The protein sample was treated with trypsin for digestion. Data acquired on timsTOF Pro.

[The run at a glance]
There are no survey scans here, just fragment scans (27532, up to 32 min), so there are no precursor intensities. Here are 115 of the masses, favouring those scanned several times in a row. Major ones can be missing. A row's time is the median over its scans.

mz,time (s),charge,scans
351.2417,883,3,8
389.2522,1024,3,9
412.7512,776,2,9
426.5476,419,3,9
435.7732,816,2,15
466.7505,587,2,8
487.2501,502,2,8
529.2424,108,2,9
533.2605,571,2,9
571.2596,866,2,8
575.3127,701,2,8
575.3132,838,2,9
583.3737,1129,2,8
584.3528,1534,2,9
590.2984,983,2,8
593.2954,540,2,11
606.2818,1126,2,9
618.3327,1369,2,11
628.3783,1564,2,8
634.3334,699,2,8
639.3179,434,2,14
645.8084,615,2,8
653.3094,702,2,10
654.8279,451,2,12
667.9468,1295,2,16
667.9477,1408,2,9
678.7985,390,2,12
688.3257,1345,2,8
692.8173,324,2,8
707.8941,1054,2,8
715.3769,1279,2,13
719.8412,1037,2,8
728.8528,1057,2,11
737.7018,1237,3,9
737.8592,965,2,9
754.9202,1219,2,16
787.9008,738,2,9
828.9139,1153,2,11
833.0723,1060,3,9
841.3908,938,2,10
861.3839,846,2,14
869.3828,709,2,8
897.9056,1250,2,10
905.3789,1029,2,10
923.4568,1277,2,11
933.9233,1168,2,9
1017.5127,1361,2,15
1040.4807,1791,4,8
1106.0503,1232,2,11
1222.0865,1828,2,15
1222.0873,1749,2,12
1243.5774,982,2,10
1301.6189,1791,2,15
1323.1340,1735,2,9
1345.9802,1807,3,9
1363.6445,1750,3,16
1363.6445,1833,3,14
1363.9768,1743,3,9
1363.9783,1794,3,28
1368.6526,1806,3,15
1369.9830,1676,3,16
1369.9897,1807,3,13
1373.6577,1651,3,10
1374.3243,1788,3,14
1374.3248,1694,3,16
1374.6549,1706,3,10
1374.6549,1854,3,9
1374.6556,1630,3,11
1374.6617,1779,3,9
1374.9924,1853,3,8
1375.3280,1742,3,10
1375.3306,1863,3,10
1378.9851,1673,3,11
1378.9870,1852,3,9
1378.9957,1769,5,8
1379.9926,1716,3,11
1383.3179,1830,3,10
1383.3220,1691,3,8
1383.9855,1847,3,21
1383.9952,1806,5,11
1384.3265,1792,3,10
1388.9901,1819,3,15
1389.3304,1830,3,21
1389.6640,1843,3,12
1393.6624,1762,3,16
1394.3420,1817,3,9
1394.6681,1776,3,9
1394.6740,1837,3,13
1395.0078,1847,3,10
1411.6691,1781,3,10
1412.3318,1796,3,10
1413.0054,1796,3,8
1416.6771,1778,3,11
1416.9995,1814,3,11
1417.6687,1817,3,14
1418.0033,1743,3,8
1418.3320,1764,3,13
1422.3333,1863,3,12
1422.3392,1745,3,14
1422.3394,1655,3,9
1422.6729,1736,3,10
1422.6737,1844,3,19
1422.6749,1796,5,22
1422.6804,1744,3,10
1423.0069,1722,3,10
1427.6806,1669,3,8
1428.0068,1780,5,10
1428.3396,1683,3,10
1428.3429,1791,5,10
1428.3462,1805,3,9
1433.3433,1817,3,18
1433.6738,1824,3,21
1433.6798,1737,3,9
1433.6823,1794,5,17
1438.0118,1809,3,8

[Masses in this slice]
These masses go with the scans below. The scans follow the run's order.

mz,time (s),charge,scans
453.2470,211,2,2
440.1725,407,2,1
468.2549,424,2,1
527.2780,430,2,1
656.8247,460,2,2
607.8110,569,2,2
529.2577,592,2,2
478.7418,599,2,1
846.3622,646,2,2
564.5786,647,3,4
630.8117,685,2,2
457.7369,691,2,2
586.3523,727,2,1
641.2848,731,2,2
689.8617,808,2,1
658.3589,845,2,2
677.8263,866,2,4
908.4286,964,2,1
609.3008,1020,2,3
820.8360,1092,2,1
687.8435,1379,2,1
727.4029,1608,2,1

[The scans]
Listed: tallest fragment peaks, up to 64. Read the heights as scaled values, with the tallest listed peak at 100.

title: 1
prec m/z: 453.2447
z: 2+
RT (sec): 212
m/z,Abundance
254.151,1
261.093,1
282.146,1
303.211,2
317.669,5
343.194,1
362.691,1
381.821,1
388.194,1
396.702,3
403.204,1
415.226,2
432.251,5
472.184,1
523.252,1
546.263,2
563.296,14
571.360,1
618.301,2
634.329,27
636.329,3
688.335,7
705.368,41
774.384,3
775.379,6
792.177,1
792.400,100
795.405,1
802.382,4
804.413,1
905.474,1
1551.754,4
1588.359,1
Proposed sequence: ISAAMEKR
Confidence: 0.99
Also possible: none
Assignments: 792.400: y7; 705.368: y6; 634.329: y5; 563.296: y4; 688.335: y6-NH3; 775.379: y7-NH3; 432.251: y3; 317.669: y5^2+; 774.384: y7-H2O; 396.702: y7^2+; 415.226: y3-NH3; 546.263: y4-NH3; 303.211: y2; 905.474: p; 254.151: b3-H2O; 388.194: y7-NH3^2+; 282.146: y4^2+; 343.194: b4

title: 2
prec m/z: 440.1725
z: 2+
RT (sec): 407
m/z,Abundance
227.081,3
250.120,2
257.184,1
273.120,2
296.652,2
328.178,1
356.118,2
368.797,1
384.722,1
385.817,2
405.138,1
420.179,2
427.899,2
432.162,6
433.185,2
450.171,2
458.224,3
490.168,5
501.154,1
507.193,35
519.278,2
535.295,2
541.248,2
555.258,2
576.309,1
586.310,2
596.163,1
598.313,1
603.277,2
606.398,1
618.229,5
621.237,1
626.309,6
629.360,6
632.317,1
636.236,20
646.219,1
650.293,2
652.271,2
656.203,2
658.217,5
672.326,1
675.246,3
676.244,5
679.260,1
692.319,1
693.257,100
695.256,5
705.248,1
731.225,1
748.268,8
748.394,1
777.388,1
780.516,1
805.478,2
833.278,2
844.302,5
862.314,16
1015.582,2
Proposed sequence: WGEGC[+57.0215]DR
Confidence: 0.99
Also possible: none
Assignments: 693.257: y6; 507.193: y4; 636.236: y5; 432.162: y3-H2O; 490.168: y4-NH3; 676.244: y6-NH3; 618.229: y5-H2O; 675.246: y6-H2O; 450.171: y3; 273.120: y2-NH3

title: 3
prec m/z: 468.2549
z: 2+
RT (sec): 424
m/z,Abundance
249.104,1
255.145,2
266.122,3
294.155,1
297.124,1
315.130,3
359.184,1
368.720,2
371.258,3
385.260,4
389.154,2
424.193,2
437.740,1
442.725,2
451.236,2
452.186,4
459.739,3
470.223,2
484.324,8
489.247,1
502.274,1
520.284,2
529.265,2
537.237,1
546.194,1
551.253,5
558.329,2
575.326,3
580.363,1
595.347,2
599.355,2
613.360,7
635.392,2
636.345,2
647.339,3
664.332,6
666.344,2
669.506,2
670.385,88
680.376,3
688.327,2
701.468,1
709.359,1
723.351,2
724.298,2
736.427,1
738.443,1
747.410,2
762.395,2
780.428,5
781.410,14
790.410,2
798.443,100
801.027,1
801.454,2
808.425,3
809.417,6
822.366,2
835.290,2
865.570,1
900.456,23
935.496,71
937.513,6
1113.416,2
Proposed sequence: HQGEVLPR
Confidence: 0.99
Also possible: none
Assignments: 798.443: y7; 670.385: y6; 935.496: p; 781.410: y7-NH3; 484.324: y4; 613.360: y5; 664.332: b6; 780.428: y7-H2O; 551.253: b5; 385.260: y3; 452.186: b4; 315.130: int(QGE); 266.122: b2; 459.739: p-NH3^2+; 636.345: a6; 255.145: y2-NH3; 424.193: a4; 595.347: y5-H2O

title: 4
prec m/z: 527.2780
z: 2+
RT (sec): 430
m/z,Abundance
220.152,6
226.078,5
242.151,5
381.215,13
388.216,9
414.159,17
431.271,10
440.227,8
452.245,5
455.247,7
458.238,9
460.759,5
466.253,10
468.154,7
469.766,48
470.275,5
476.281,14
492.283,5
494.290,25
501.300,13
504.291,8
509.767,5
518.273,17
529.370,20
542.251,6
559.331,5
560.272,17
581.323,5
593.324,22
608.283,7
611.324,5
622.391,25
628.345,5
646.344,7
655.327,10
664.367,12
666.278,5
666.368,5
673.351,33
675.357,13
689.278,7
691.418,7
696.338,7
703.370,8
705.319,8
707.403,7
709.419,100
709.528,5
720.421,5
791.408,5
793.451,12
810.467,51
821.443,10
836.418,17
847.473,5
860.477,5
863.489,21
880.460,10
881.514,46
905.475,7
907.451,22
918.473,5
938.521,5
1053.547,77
Proposed sequence: DGATSKIYAK
Confidence: 0.99
Also possible: none
Assignments: 709.419: y6; 810.467: y7; 469.766: y9^2+; 881.514: y8; 673.351: b7; 494.290: y4; 622.391: y5; 907.451: b9; 863.489: y8-H2O; 836.418: b8; 414.159: b5-H2O; 560.272: b6; 518.273: p-H2O^2+; 381.215: y3; 793.451: y7-NH3; 388.216: int(ATSK); 691.418: y6-H2O; 542.251: b6-H2O; 492.283: int(SKIY); 460.759: y9-H2O^2+; 938.521: y9; 226.078: b3-H2O

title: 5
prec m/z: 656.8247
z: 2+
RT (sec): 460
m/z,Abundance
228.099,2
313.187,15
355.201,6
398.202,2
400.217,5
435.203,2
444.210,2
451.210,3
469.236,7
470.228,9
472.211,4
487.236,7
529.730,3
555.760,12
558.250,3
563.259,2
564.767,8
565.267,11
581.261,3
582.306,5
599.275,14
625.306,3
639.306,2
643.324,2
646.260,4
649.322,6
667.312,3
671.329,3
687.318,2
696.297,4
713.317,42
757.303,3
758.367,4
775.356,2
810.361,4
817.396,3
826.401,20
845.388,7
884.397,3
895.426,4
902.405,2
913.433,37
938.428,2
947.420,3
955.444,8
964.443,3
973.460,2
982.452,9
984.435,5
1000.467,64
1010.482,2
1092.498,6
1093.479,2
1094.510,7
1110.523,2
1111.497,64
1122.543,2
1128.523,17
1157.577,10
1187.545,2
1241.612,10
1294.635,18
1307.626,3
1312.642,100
Proposed sequence: ALQSSINEDKAH
Confidence: 0.99
Also possible: none
Assignments: 1312.642: p; 1000.467: y9; 1111.497: y10-NH3; 713.317: y6; 913.433: y8; 826.401: y7; 1128.523: y10; 313.187: b3; 599.275: y5; 555.760: y10-H2O^2+; 565.267: y10^2+ isotope; 1157.577: b11; 1241.612: y11; 982.452: y9-H2O; 470.228: y4; 564.767: y10^2+; 469.236: b5-H2O; 400.217: b4; 696.297: y6-NH3; 895.426: y8-H2O; 581.261: y5-H2O; 444.210: int(SINE); 1110.523: y10-H2O

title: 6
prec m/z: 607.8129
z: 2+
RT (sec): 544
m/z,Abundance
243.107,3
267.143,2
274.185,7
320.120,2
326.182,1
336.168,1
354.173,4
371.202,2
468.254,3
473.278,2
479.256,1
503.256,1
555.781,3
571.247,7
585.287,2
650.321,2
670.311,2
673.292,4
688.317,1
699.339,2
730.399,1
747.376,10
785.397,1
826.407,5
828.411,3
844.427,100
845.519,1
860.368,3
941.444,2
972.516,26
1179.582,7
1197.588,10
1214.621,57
Proposed sequence: NQKPPFNDVR
Confidence: 0.99
Also possible: none
Assignments: 844.427: y7; 1214.621: p; 972.516: y8; 747.376: y6; 571.247: int(PPFND); 274.185: y2; 826.407: b7; 354.173: b3-NH3; 243.107: b2; 468.254: b4; 941.444: b8; 670.311: int(PPFNDV); 650.321: y5; 371.202: b3; 503.256: y4

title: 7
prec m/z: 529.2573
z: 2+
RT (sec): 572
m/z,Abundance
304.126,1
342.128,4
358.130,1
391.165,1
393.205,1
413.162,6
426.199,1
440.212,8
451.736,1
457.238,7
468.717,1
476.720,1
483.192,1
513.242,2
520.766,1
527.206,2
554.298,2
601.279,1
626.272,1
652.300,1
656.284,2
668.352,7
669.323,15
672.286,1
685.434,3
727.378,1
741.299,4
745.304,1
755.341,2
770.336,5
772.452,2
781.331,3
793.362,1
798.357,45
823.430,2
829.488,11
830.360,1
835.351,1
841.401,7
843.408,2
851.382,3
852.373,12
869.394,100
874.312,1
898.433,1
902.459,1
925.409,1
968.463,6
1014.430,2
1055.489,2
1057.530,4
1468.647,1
Proposed sequence: KDVNPDEAVA
Confidence: 0.99
Also possible: none
Assignments: 869.394: b8; 798.357: b7; 669.323: b6; 852.373: b8-NH3; 440.212: b4-NH3; 841.401: a8; 457.238: b4; 968.463: b9; 413.162: int(PDEA); 342.128: int(PDE); 851.382: b8-H2O; 781.331: b7-NH3; 391.165: b7-NH3^2+; 426.199: b8-H2O^2+; 601.279: y6

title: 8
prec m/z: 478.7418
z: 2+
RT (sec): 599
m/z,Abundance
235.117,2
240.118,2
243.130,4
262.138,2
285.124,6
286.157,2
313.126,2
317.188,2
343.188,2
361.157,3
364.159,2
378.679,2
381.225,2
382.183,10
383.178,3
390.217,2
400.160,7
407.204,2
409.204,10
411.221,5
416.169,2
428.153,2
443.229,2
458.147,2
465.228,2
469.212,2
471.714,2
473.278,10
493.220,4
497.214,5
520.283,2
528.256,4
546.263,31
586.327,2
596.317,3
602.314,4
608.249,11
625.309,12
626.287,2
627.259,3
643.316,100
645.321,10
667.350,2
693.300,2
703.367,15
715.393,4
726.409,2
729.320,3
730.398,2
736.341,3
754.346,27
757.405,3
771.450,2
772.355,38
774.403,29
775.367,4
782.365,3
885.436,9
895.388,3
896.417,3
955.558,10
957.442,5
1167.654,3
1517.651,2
Proposed sequence: ALEPHFDK
Confidence: 0.99
Also possible: none
Assignments: 643.316: y5; 772.355: y6; 546.263: y4; 754.346: y6-H2O; 625.309: y5-H2O; 409.204: y3; 382.183: int(PHF); 885.436: y7; 400.160: int(HFD); 411.221: b4; 497.214: int(PHFD); 528.256: y4-H2O; 243.130: int(LE); 262.138: y2; 443.229: y7^2+; 364.159: int(EPH); 235.117: int(PH); 626.287: y5-NH3

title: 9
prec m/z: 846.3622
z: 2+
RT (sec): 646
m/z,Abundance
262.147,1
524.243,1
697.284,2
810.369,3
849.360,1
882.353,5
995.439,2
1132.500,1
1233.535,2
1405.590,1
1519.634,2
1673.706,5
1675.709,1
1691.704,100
Proposed sequence: ATNGDTHLGGEDFDSR
Confidence: 0.99
Also possible: none
Assignments: 1691.704: p; 882.353: y8; 810.369: b8; 995.439: y9; 1519.634: y14; 1233.535: y11; 697.284: b7; 1132.500: y10; 524.243: y4; 262.147: y2; 1405.590: y13

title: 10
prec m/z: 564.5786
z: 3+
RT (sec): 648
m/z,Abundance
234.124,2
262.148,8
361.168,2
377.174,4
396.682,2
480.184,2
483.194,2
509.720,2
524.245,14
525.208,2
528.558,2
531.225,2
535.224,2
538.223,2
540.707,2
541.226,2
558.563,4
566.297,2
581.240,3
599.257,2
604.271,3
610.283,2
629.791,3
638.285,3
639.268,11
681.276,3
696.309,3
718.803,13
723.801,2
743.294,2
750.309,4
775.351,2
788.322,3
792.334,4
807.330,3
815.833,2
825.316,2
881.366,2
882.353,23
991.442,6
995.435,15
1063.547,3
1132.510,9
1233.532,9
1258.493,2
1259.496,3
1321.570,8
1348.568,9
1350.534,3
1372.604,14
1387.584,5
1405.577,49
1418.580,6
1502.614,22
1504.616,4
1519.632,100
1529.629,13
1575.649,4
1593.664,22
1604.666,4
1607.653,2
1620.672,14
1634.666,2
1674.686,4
Same neutral mass as scan 9, in a different charge state and at about the same time. The peaks in common include scan 9's y2, y4, y8, y9, y11, y13 and y14.
Proposed sequence: ATNGDTHLGGEDFDSR
Confidence: 0.99
Also possible: none
Assignments: 1519.632: y14; 1405.577: y13; 882.353: y8; 1502.614: y14-NH3; 995.435: y9; 1620.672: y15; 524.245: y4; 639.268: y5; 1348.568: y12; 1233.532: y11; 262.148: y2; 1387.584: y13-H2O; 377.174: y3; 558.563: p-H2O^3+; 750.309: y6-H2O; 807.330: y7-H2O; 396.682: b8-H2O^2+

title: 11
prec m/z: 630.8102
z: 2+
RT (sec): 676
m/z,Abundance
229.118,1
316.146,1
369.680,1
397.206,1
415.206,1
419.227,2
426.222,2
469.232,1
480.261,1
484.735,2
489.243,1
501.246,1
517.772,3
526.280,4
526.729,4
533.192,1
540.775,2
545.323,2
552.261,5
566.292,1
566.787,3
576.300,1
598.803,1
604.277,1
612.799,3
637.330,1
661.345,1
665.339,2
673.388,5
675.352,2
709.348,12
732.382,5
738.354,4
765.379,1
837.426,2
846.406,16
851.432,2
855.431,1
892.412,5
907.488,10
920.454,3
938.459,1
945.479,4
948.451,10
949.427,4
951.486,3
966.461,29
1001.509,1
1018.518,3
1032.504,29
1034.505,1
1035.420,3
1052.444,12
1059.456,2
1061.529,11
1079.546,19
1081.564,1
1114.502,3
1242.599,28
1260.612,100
Proposed sequence: EVSVHREEIY
Confidence: 0.99
Also possible: none
Assignments: 1260.612: p; 1032.504: y8; 966.461: b8; 1079.546: b9; 846.406: y6; 709.348: y5; 1061.529: b9-H2O; 948.451: b8-H2O; 949.427: b8-NH3; 945.479: y7; 837.426: b7; 397.206: b4-H2O; 566.292: y9^2+; 229.118: b2; 316.146: b3

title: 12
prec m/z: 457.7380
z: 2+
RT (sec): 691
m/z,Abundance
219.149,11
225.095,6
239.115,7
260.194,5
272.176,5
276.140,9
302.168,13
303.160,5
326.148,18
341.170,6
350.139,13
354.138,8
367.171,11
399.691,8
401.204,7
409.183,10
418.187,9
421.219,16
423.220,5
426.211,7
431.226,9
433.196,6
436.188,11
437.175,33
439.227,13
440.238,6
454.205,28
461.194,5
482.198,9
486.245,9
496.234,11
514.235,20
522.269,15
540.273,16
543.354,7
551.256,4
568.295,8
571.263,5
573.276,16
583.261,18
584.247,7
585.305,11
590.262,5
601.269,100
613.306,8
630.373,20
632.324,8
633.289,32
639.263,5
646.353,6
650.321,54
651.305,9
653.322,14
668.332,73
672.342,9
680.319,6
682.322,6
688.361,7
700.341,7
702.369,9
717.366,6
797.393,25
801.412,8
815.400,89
Proposed sequence: VFQTHSPV
Confidence: 0.99
Also possible: none
Assignments: 815.400: y7; 668.332: y6; 650.321: y6-H2O; 454.205: int(QTHS); 797.393: b7; 514.235: int(FQTH); 421.219: y4-H2O; 540.273: y5; 522.269: y5-H2O; 439.227: y4; 302.168: y3; 367.171: int(QTH); 219.149: a2; 651.305: y6-NH3; 672.342: a6; 399.691: y7-NH3^2+; 613.306: b5; 700.341: b6; 682.322: b6-H2O

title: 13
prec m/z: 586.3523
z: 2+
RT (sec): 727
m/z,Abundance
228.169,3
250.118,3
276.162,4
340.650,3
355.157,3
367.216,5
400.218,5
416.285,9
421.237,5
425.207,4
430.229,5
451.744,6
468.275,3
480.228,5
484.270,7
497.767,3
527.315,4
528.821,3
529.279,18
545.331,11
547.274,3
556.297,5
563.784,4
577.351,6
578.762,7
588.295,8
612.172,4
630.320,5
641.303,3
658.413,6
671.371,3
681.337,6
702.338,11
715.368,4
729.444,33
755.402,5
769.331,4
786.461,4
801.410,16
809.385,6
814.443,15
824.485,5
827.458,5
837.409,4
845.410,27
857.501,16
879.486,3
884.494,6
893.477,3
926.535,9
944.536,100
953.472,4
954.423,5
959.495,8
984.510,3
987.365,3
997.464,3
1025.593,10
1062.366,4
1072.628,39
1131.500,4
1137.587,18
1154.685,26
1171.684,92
Proposed sequence: VKSQAIEGLVK
Confidence: 0.99
Also possible: none
Assignments: 944.536: y9; 1072.628: y10; 729.444: y7; 857.501: y8; 545.331: y5; 1025.593: b10; 926.535: b9; 416.285: y4; 658.413: y6; 577.351: p-H2O^2+; 400.218: int(SQAI); 527.315: y5-H2O; 228.169: b2

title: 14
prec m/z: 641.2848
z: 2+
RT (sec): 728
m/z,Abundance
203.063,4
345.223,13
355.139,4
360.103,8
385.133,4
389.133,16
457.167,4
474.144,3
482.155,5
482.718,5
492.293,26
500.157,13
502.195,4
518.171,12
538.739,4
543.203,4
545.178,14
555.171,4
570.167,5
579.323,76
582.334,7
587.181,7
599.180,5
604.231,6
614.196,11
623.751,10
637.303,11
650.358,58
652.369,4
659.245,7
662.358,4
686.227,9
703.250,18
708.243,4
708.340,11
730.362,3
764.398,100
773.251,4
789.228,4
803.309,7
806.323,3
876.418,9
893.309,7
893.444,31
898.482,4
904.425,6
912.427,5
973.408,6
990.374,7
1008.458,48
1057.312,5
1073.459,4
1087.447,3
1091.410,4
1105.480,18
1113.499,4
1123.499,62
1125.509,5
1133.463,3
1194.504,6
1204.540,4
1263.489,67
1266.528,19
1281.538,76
Proposed sequence: SADDENASFAVR
Confidence: 0.99
Also possible: none
Assignments: 764.398: y7; 579.323: y5; 1123.499: y10; 650.358: y6; 1008.458: y9; 893.444: y8; 492.293: y4; 1105.480: y10-H2O; 703.250: b7; 389.133: b4; 345.223: y3; 500.157: b5-H2O; 518.171: b5; 614.196: b6-H2O; 876.418: y8-NH3; 686.227: b7-NH3; 360.103: int(DDE); 990.374: b10-H2O; 773.251: b8-NH3; 474.144: int(DDEN)

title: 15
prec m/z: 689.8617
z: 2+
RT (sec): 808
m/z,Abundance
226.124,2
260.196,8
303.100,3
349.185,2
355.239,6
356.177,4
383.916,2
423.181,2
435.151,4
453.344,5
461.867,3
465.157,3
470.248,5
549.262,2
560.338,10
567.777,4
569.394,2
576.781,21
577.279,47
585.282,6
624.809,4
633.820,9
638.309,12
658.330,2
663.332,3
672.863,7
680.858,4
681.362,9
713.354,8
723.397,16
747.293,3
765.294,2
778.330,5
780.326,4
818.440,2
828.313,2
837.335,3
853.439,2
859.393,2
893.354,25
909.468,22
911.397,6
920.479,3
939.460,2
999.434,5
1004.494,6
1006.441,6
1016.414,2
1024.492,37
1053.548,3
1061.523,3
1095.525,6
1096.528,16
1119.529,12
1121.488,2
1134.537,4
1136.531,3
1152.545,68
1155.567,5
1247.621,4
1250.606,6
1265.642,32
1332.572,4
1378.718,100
Proposed sequence: LLGADGEYGKDLK
Confidence: 0.99
Also possible: none
Assignments: 1378.718: p; 1152.545: y11; 1024.492: y9; 1265.642: y12; 909.468: y8; 576.781: y11^2+; 723.397: y6; 638.309: b7-H2O; 1119.529: b11; 560.338: y5; 681.362: p-NH3^2+; 260.196: y2; 1095.525: y10; 355.239: b4; 1004.494: b10; 624.809: y12-NH3^2+; 1247.621: y12-H2O; 680.858: p-H2O^2+; 1134.537: y11-H2O; 567.777: y11-H2O^2+; 465.157: int(DGEY); 349.185: int(YGK)

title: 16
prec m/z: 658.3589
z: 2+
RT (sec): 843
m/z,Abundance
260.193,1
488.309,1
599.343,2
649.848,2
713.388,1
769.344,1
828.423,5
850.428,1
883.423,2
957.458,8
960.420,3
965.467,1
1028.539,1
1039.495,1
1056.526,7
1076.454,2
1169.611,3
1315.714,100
Proposed sequence: RELSINDEVIK
Confidence: 0.99
Also possible: none
Assignments: 1315.714: p; 957.458: b8; 1056.526: b9; 828.423: b7; 1169.611: b10; 649.848: p-NH3^2+; 599.343: b5; 713.388: b6; 260.193: y2; 488.309: y4; 1039.495: b9-NH3

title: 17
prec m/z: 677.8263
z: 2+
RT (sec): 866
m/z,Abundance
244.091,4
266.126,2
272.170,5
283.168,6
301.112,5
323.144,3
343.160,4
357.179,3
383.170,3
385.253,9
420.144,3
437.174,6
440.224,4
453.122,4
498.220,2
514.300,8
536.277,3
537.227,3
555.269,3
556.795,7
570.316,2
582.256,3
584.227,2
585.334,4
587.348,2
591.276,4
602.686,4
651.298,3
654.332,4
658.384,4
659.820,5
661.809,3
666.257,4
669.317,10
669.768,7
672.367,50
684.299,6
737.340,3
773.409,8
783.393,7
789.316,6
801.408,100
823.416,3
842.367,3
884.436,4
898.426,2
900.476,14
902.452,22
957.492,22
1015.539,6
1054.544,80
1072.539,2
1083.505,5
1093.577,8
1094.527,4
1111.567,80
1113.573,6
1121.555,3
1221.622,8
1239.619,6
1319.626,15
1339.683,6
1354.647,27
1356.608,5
Proposed sequence: DQGPGVESAELPR
Confidence: 0.99
Also possible: none
Assignments: 801.408: y7; 1054.544: y10; 1111.567: y11; 672.367: y6; 1354.647: p; 957.492: y9; 900.476: y8; 669.317: p-NH3^2+; 385.253: y3; 1221.622: y12-H2O; 514.300: y4; 783.393: y7-H2O; 1239.619: y12; 437.174: b5-H2O; 272.170: y2; 301.112: b3; 1083.505: b11; 1094.527: y11-NH3; 585.334: y5; 244.091: b2; 666.257: b7-NH3; 537.227: b6-NH3

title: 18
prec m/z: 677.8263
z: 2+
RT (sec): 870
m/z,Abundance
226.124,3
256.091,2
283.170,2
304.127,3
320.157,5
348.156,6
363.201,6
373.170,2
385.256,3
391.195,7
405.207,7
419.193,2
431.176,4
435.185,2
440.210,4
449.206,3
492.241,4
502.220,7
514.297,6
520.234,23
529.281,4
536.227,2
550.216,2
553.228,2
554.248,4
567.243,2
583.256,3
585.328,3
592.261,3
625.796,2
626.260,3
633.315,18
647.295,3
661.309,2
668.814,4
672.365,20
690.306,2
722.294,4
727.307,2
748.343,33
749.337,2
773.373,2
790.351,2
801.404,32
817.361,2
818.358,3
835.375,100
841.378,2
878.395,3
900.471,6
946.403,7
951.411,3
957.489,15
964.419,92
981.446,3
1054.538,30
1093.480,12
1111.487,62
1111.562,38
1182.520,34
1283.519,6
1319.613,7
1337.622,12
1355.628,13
The same precursor as scan 17 and at about the same time. Recurring here: scan 17's y4, y5, y6, y7, y8, y9, y10 and y11.
Proposed sequence: DQGPGVESAELPR
Confidence: 0.99
Also possible: none
Assignments: 1111.562: y11; 801.404: y7; 1054.538: y10; 672.365: y6; 957.489: y9; 514.297: y4; 900.471: y8; 668.814: p-H2O^2+; 554.248: b6; 385.256: y3; 585.328: y5; 373.170: int(GVES); 841.378: b9

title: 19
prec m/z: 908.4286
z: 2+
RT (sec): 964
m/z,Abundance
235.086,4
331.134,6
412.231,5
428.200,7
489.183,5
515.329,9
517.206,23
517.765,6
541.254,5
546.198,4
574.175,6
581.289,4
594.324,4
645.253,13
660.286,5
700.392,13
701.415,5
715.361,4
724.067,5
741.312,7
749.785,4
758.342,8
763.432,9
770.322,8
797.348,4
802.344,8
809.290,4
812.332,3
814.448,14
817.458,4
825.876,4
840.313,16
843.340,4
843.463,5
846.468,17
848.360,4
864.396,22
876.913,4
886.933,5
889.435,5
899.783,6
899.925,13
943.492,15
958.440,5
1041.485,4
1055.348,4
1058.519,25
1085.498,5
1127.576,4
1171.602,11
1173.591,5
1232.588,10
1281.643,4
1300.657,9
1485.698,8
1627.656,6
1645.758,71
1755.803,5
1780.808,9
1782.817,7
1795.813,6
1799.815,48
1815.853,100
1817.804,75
Proposed sequence: AVC[+57.0215]GEQLDENGQNLIR
Confidence: 0.90
Also possible: none
Assignments: 1815.853: p; 1645.758: y14; 1058.519: y9; 517.206: b5; 864.396: y15-NH3^2+; 943.492: y8; 814.448: y7; 899.925: p-NH3^2+; 1171.602: y10; 515.329: y4; 758.342: b7; 1041.485: y9-NH3; 1281.643: y11-H2O

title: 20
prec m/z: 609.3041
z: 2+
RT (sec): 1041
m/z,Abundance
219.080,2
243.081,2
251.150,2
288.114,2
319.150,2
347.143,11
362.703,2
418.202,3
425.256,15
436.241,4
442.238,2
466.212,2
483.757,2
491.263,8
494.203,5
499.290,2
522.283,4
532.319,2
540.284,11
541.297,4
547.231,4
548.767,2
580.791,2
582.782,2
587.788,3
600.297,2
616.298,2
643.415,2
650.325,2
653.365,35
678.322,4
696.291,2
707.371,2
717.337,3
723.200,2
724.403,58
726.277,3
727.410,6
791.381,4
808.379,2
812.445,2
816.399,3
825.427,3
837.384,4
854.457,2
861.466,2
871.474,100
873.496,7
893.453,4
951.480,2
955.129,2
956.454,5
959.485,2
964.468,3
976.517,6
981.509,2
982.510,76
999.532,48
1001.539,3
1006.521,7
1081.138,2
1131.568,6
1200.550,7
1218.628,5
Proposed sequence: SMQFALDHLR
Confidence: 0.99
Also possible: none
Assignments: 871.474: y7; 982.510: y8-NH3; 724.403: y6; 999.532: y8; 653.365: y5; 425.256: y3; 540.284: y4; 347.143: b3; 491.263: y8-H2O^2+; 494.203: b4; 522.283: y4-H2O; 547.231: b5-H2O; 678.322: b6; 436.241: y7^2+; 251.150: int(HL); 707.371: y6-NH3; 981.509: y8-H2O; 600.297: p-H2O^2+; 854.457: y7-NH3; 362.703: y6^2+; 219.080: b2; 650.325: a6

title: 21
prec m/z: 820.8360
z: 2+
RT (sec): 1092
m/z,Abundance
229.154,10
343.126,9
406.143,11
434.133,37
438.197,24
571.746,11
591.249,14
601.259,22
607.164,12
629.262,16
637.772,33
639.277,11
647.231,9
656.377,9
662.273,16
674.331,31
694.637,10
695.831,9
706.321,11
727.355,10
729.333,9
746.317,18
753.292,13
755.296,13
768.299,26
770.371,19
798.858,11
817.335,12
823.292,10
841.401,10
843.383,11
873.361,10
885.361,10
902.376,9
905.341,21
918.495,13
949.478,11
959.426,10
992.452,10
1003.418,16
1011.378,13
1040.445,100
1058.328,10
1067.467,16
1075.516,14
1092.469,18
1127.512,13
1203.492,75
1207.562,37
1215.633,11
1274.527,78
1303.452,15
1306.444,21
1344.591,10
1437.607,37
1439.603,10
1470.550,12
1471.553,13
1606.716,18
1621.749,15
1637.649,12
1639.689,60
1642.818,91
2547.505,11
Proposed sequence: SGEC[+57.0215]PPPDTVYAYAN
Confidence: 0.60
Also possible: none
Assignments: 1040.445: b10; 1274.527: b12; 1203.492: b11; 1437.607: b13; 434.133: b4; 1207.562: y11; 438.197: y4; 601.259: y5

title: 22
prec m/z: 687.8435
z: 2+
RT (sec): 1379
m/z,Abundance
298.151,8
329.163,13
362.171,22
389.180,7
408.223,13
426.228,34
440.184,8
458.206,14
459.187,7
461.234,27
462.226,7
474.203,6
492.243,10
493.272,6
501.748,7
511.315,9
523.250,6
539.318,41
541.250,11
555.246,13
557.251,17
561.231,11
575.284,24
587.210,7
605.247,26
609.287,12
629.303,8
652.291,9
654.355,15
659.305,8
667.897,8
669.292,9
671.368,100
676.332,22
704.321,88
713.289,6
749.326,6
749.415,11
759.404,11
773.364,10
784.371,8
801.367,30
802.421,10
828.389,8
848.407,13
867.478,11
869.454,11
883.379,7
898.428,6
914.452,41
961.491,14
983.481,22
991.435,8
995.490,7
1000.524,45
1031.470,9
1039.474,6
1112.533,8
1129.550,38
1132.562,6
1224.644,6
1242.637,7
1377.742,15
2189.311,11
Proposed sequence: VFDVNEPLSQIN
Confidence: 0.99
Also possible: none
Assignments: 671.368: y6; 704.321: b6; 539.318: int(PLSQI); 914.452: b8; 1129.550: b10; 801.367: b7; 461.234: b4; 575.284: b5; 362.171: b3; 983.481: b9-H2O; 654.355: y6-NH3; 1112.533: b10-NH3; 1242.637: b11; 1224.644: b11-H2O

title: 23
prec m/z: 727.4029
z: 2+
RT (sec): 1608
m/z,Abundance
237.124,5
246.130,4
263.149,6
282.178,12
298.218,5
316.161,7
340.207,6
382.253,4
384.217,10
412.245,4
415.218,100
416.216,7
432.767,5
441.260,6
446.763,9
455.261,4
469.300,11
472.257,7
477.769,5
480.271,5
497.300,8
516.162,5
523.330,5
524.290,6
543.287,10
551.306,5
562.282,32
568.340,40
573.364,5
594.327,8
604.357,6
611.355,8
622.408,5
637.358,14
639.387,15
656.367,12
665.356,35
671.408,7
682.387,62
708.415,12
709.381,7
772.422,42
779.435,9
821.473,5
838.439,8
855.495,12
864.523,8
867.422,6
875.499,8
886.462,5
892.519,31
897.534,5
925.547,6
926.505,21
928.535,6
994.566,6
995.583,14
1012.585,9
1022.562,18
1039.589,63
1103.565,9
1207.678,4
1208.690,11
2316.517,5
Proposed sequence: LAQALANPLFPALD
Confidence: 0.99
Also possible: none
Assignments: 415.218: y4; 1039.589: b10; 682.387: b7; 772.422: y7; 568.340: b6; 665.356: b7-NH3; 562.282: y5; 892.519: b9; 1022.562: b10-NH3; 639.387: int(PLFPAL); 282.178: int(PAL); 384.217: b4; 779.435: b8; 864.523: a9; 875.499: b9-NH3; 497.300: b5; 316.161: int(FPA); 480.271: b5-NH3; 551.306: b6-NH3; 886.462: y8; 455.261: int(PLFP); 1207.678: b12

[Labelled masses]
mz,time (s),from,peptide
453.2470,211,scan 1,ISAAMEKR
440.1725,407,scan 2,WGEGC[+57.0215]DR
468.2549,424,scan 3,HQGEVLPR
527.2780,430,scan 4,DGATSKIYAK
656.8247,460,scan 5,ALQSSINEDKAH
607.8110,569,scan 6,NQKPPFNDVR
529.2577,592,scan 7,KDVNPDEAVA
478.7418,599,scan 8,ALEPHFDK
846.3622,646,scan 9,ATNGDTHLGGEDFDSR
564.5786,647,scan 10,ATNGDTHLGGEDFDSR
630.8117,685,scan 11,EVSVHREEIY
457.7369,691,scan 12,VFQTHSPV
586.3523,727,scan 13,VKSQAIEGLVK
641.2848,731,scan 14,SADDENASFAVR
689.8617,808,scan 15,LLGADGEYGKDLK
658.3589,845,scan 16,RELSINDEVIK
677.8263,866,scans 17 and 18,DQGPGVESAELPR
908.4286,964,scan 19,AVC[+57.0215]GEQLDENGQNLIR
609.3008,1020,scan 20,SMQFALDHLR
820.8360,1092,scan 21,SGEC[+57.0215]PPPDTVYAYAN (uncertain)
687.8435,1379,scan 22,VFDVNEPLSQIN
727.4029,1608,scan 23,LAQALANPLFPALD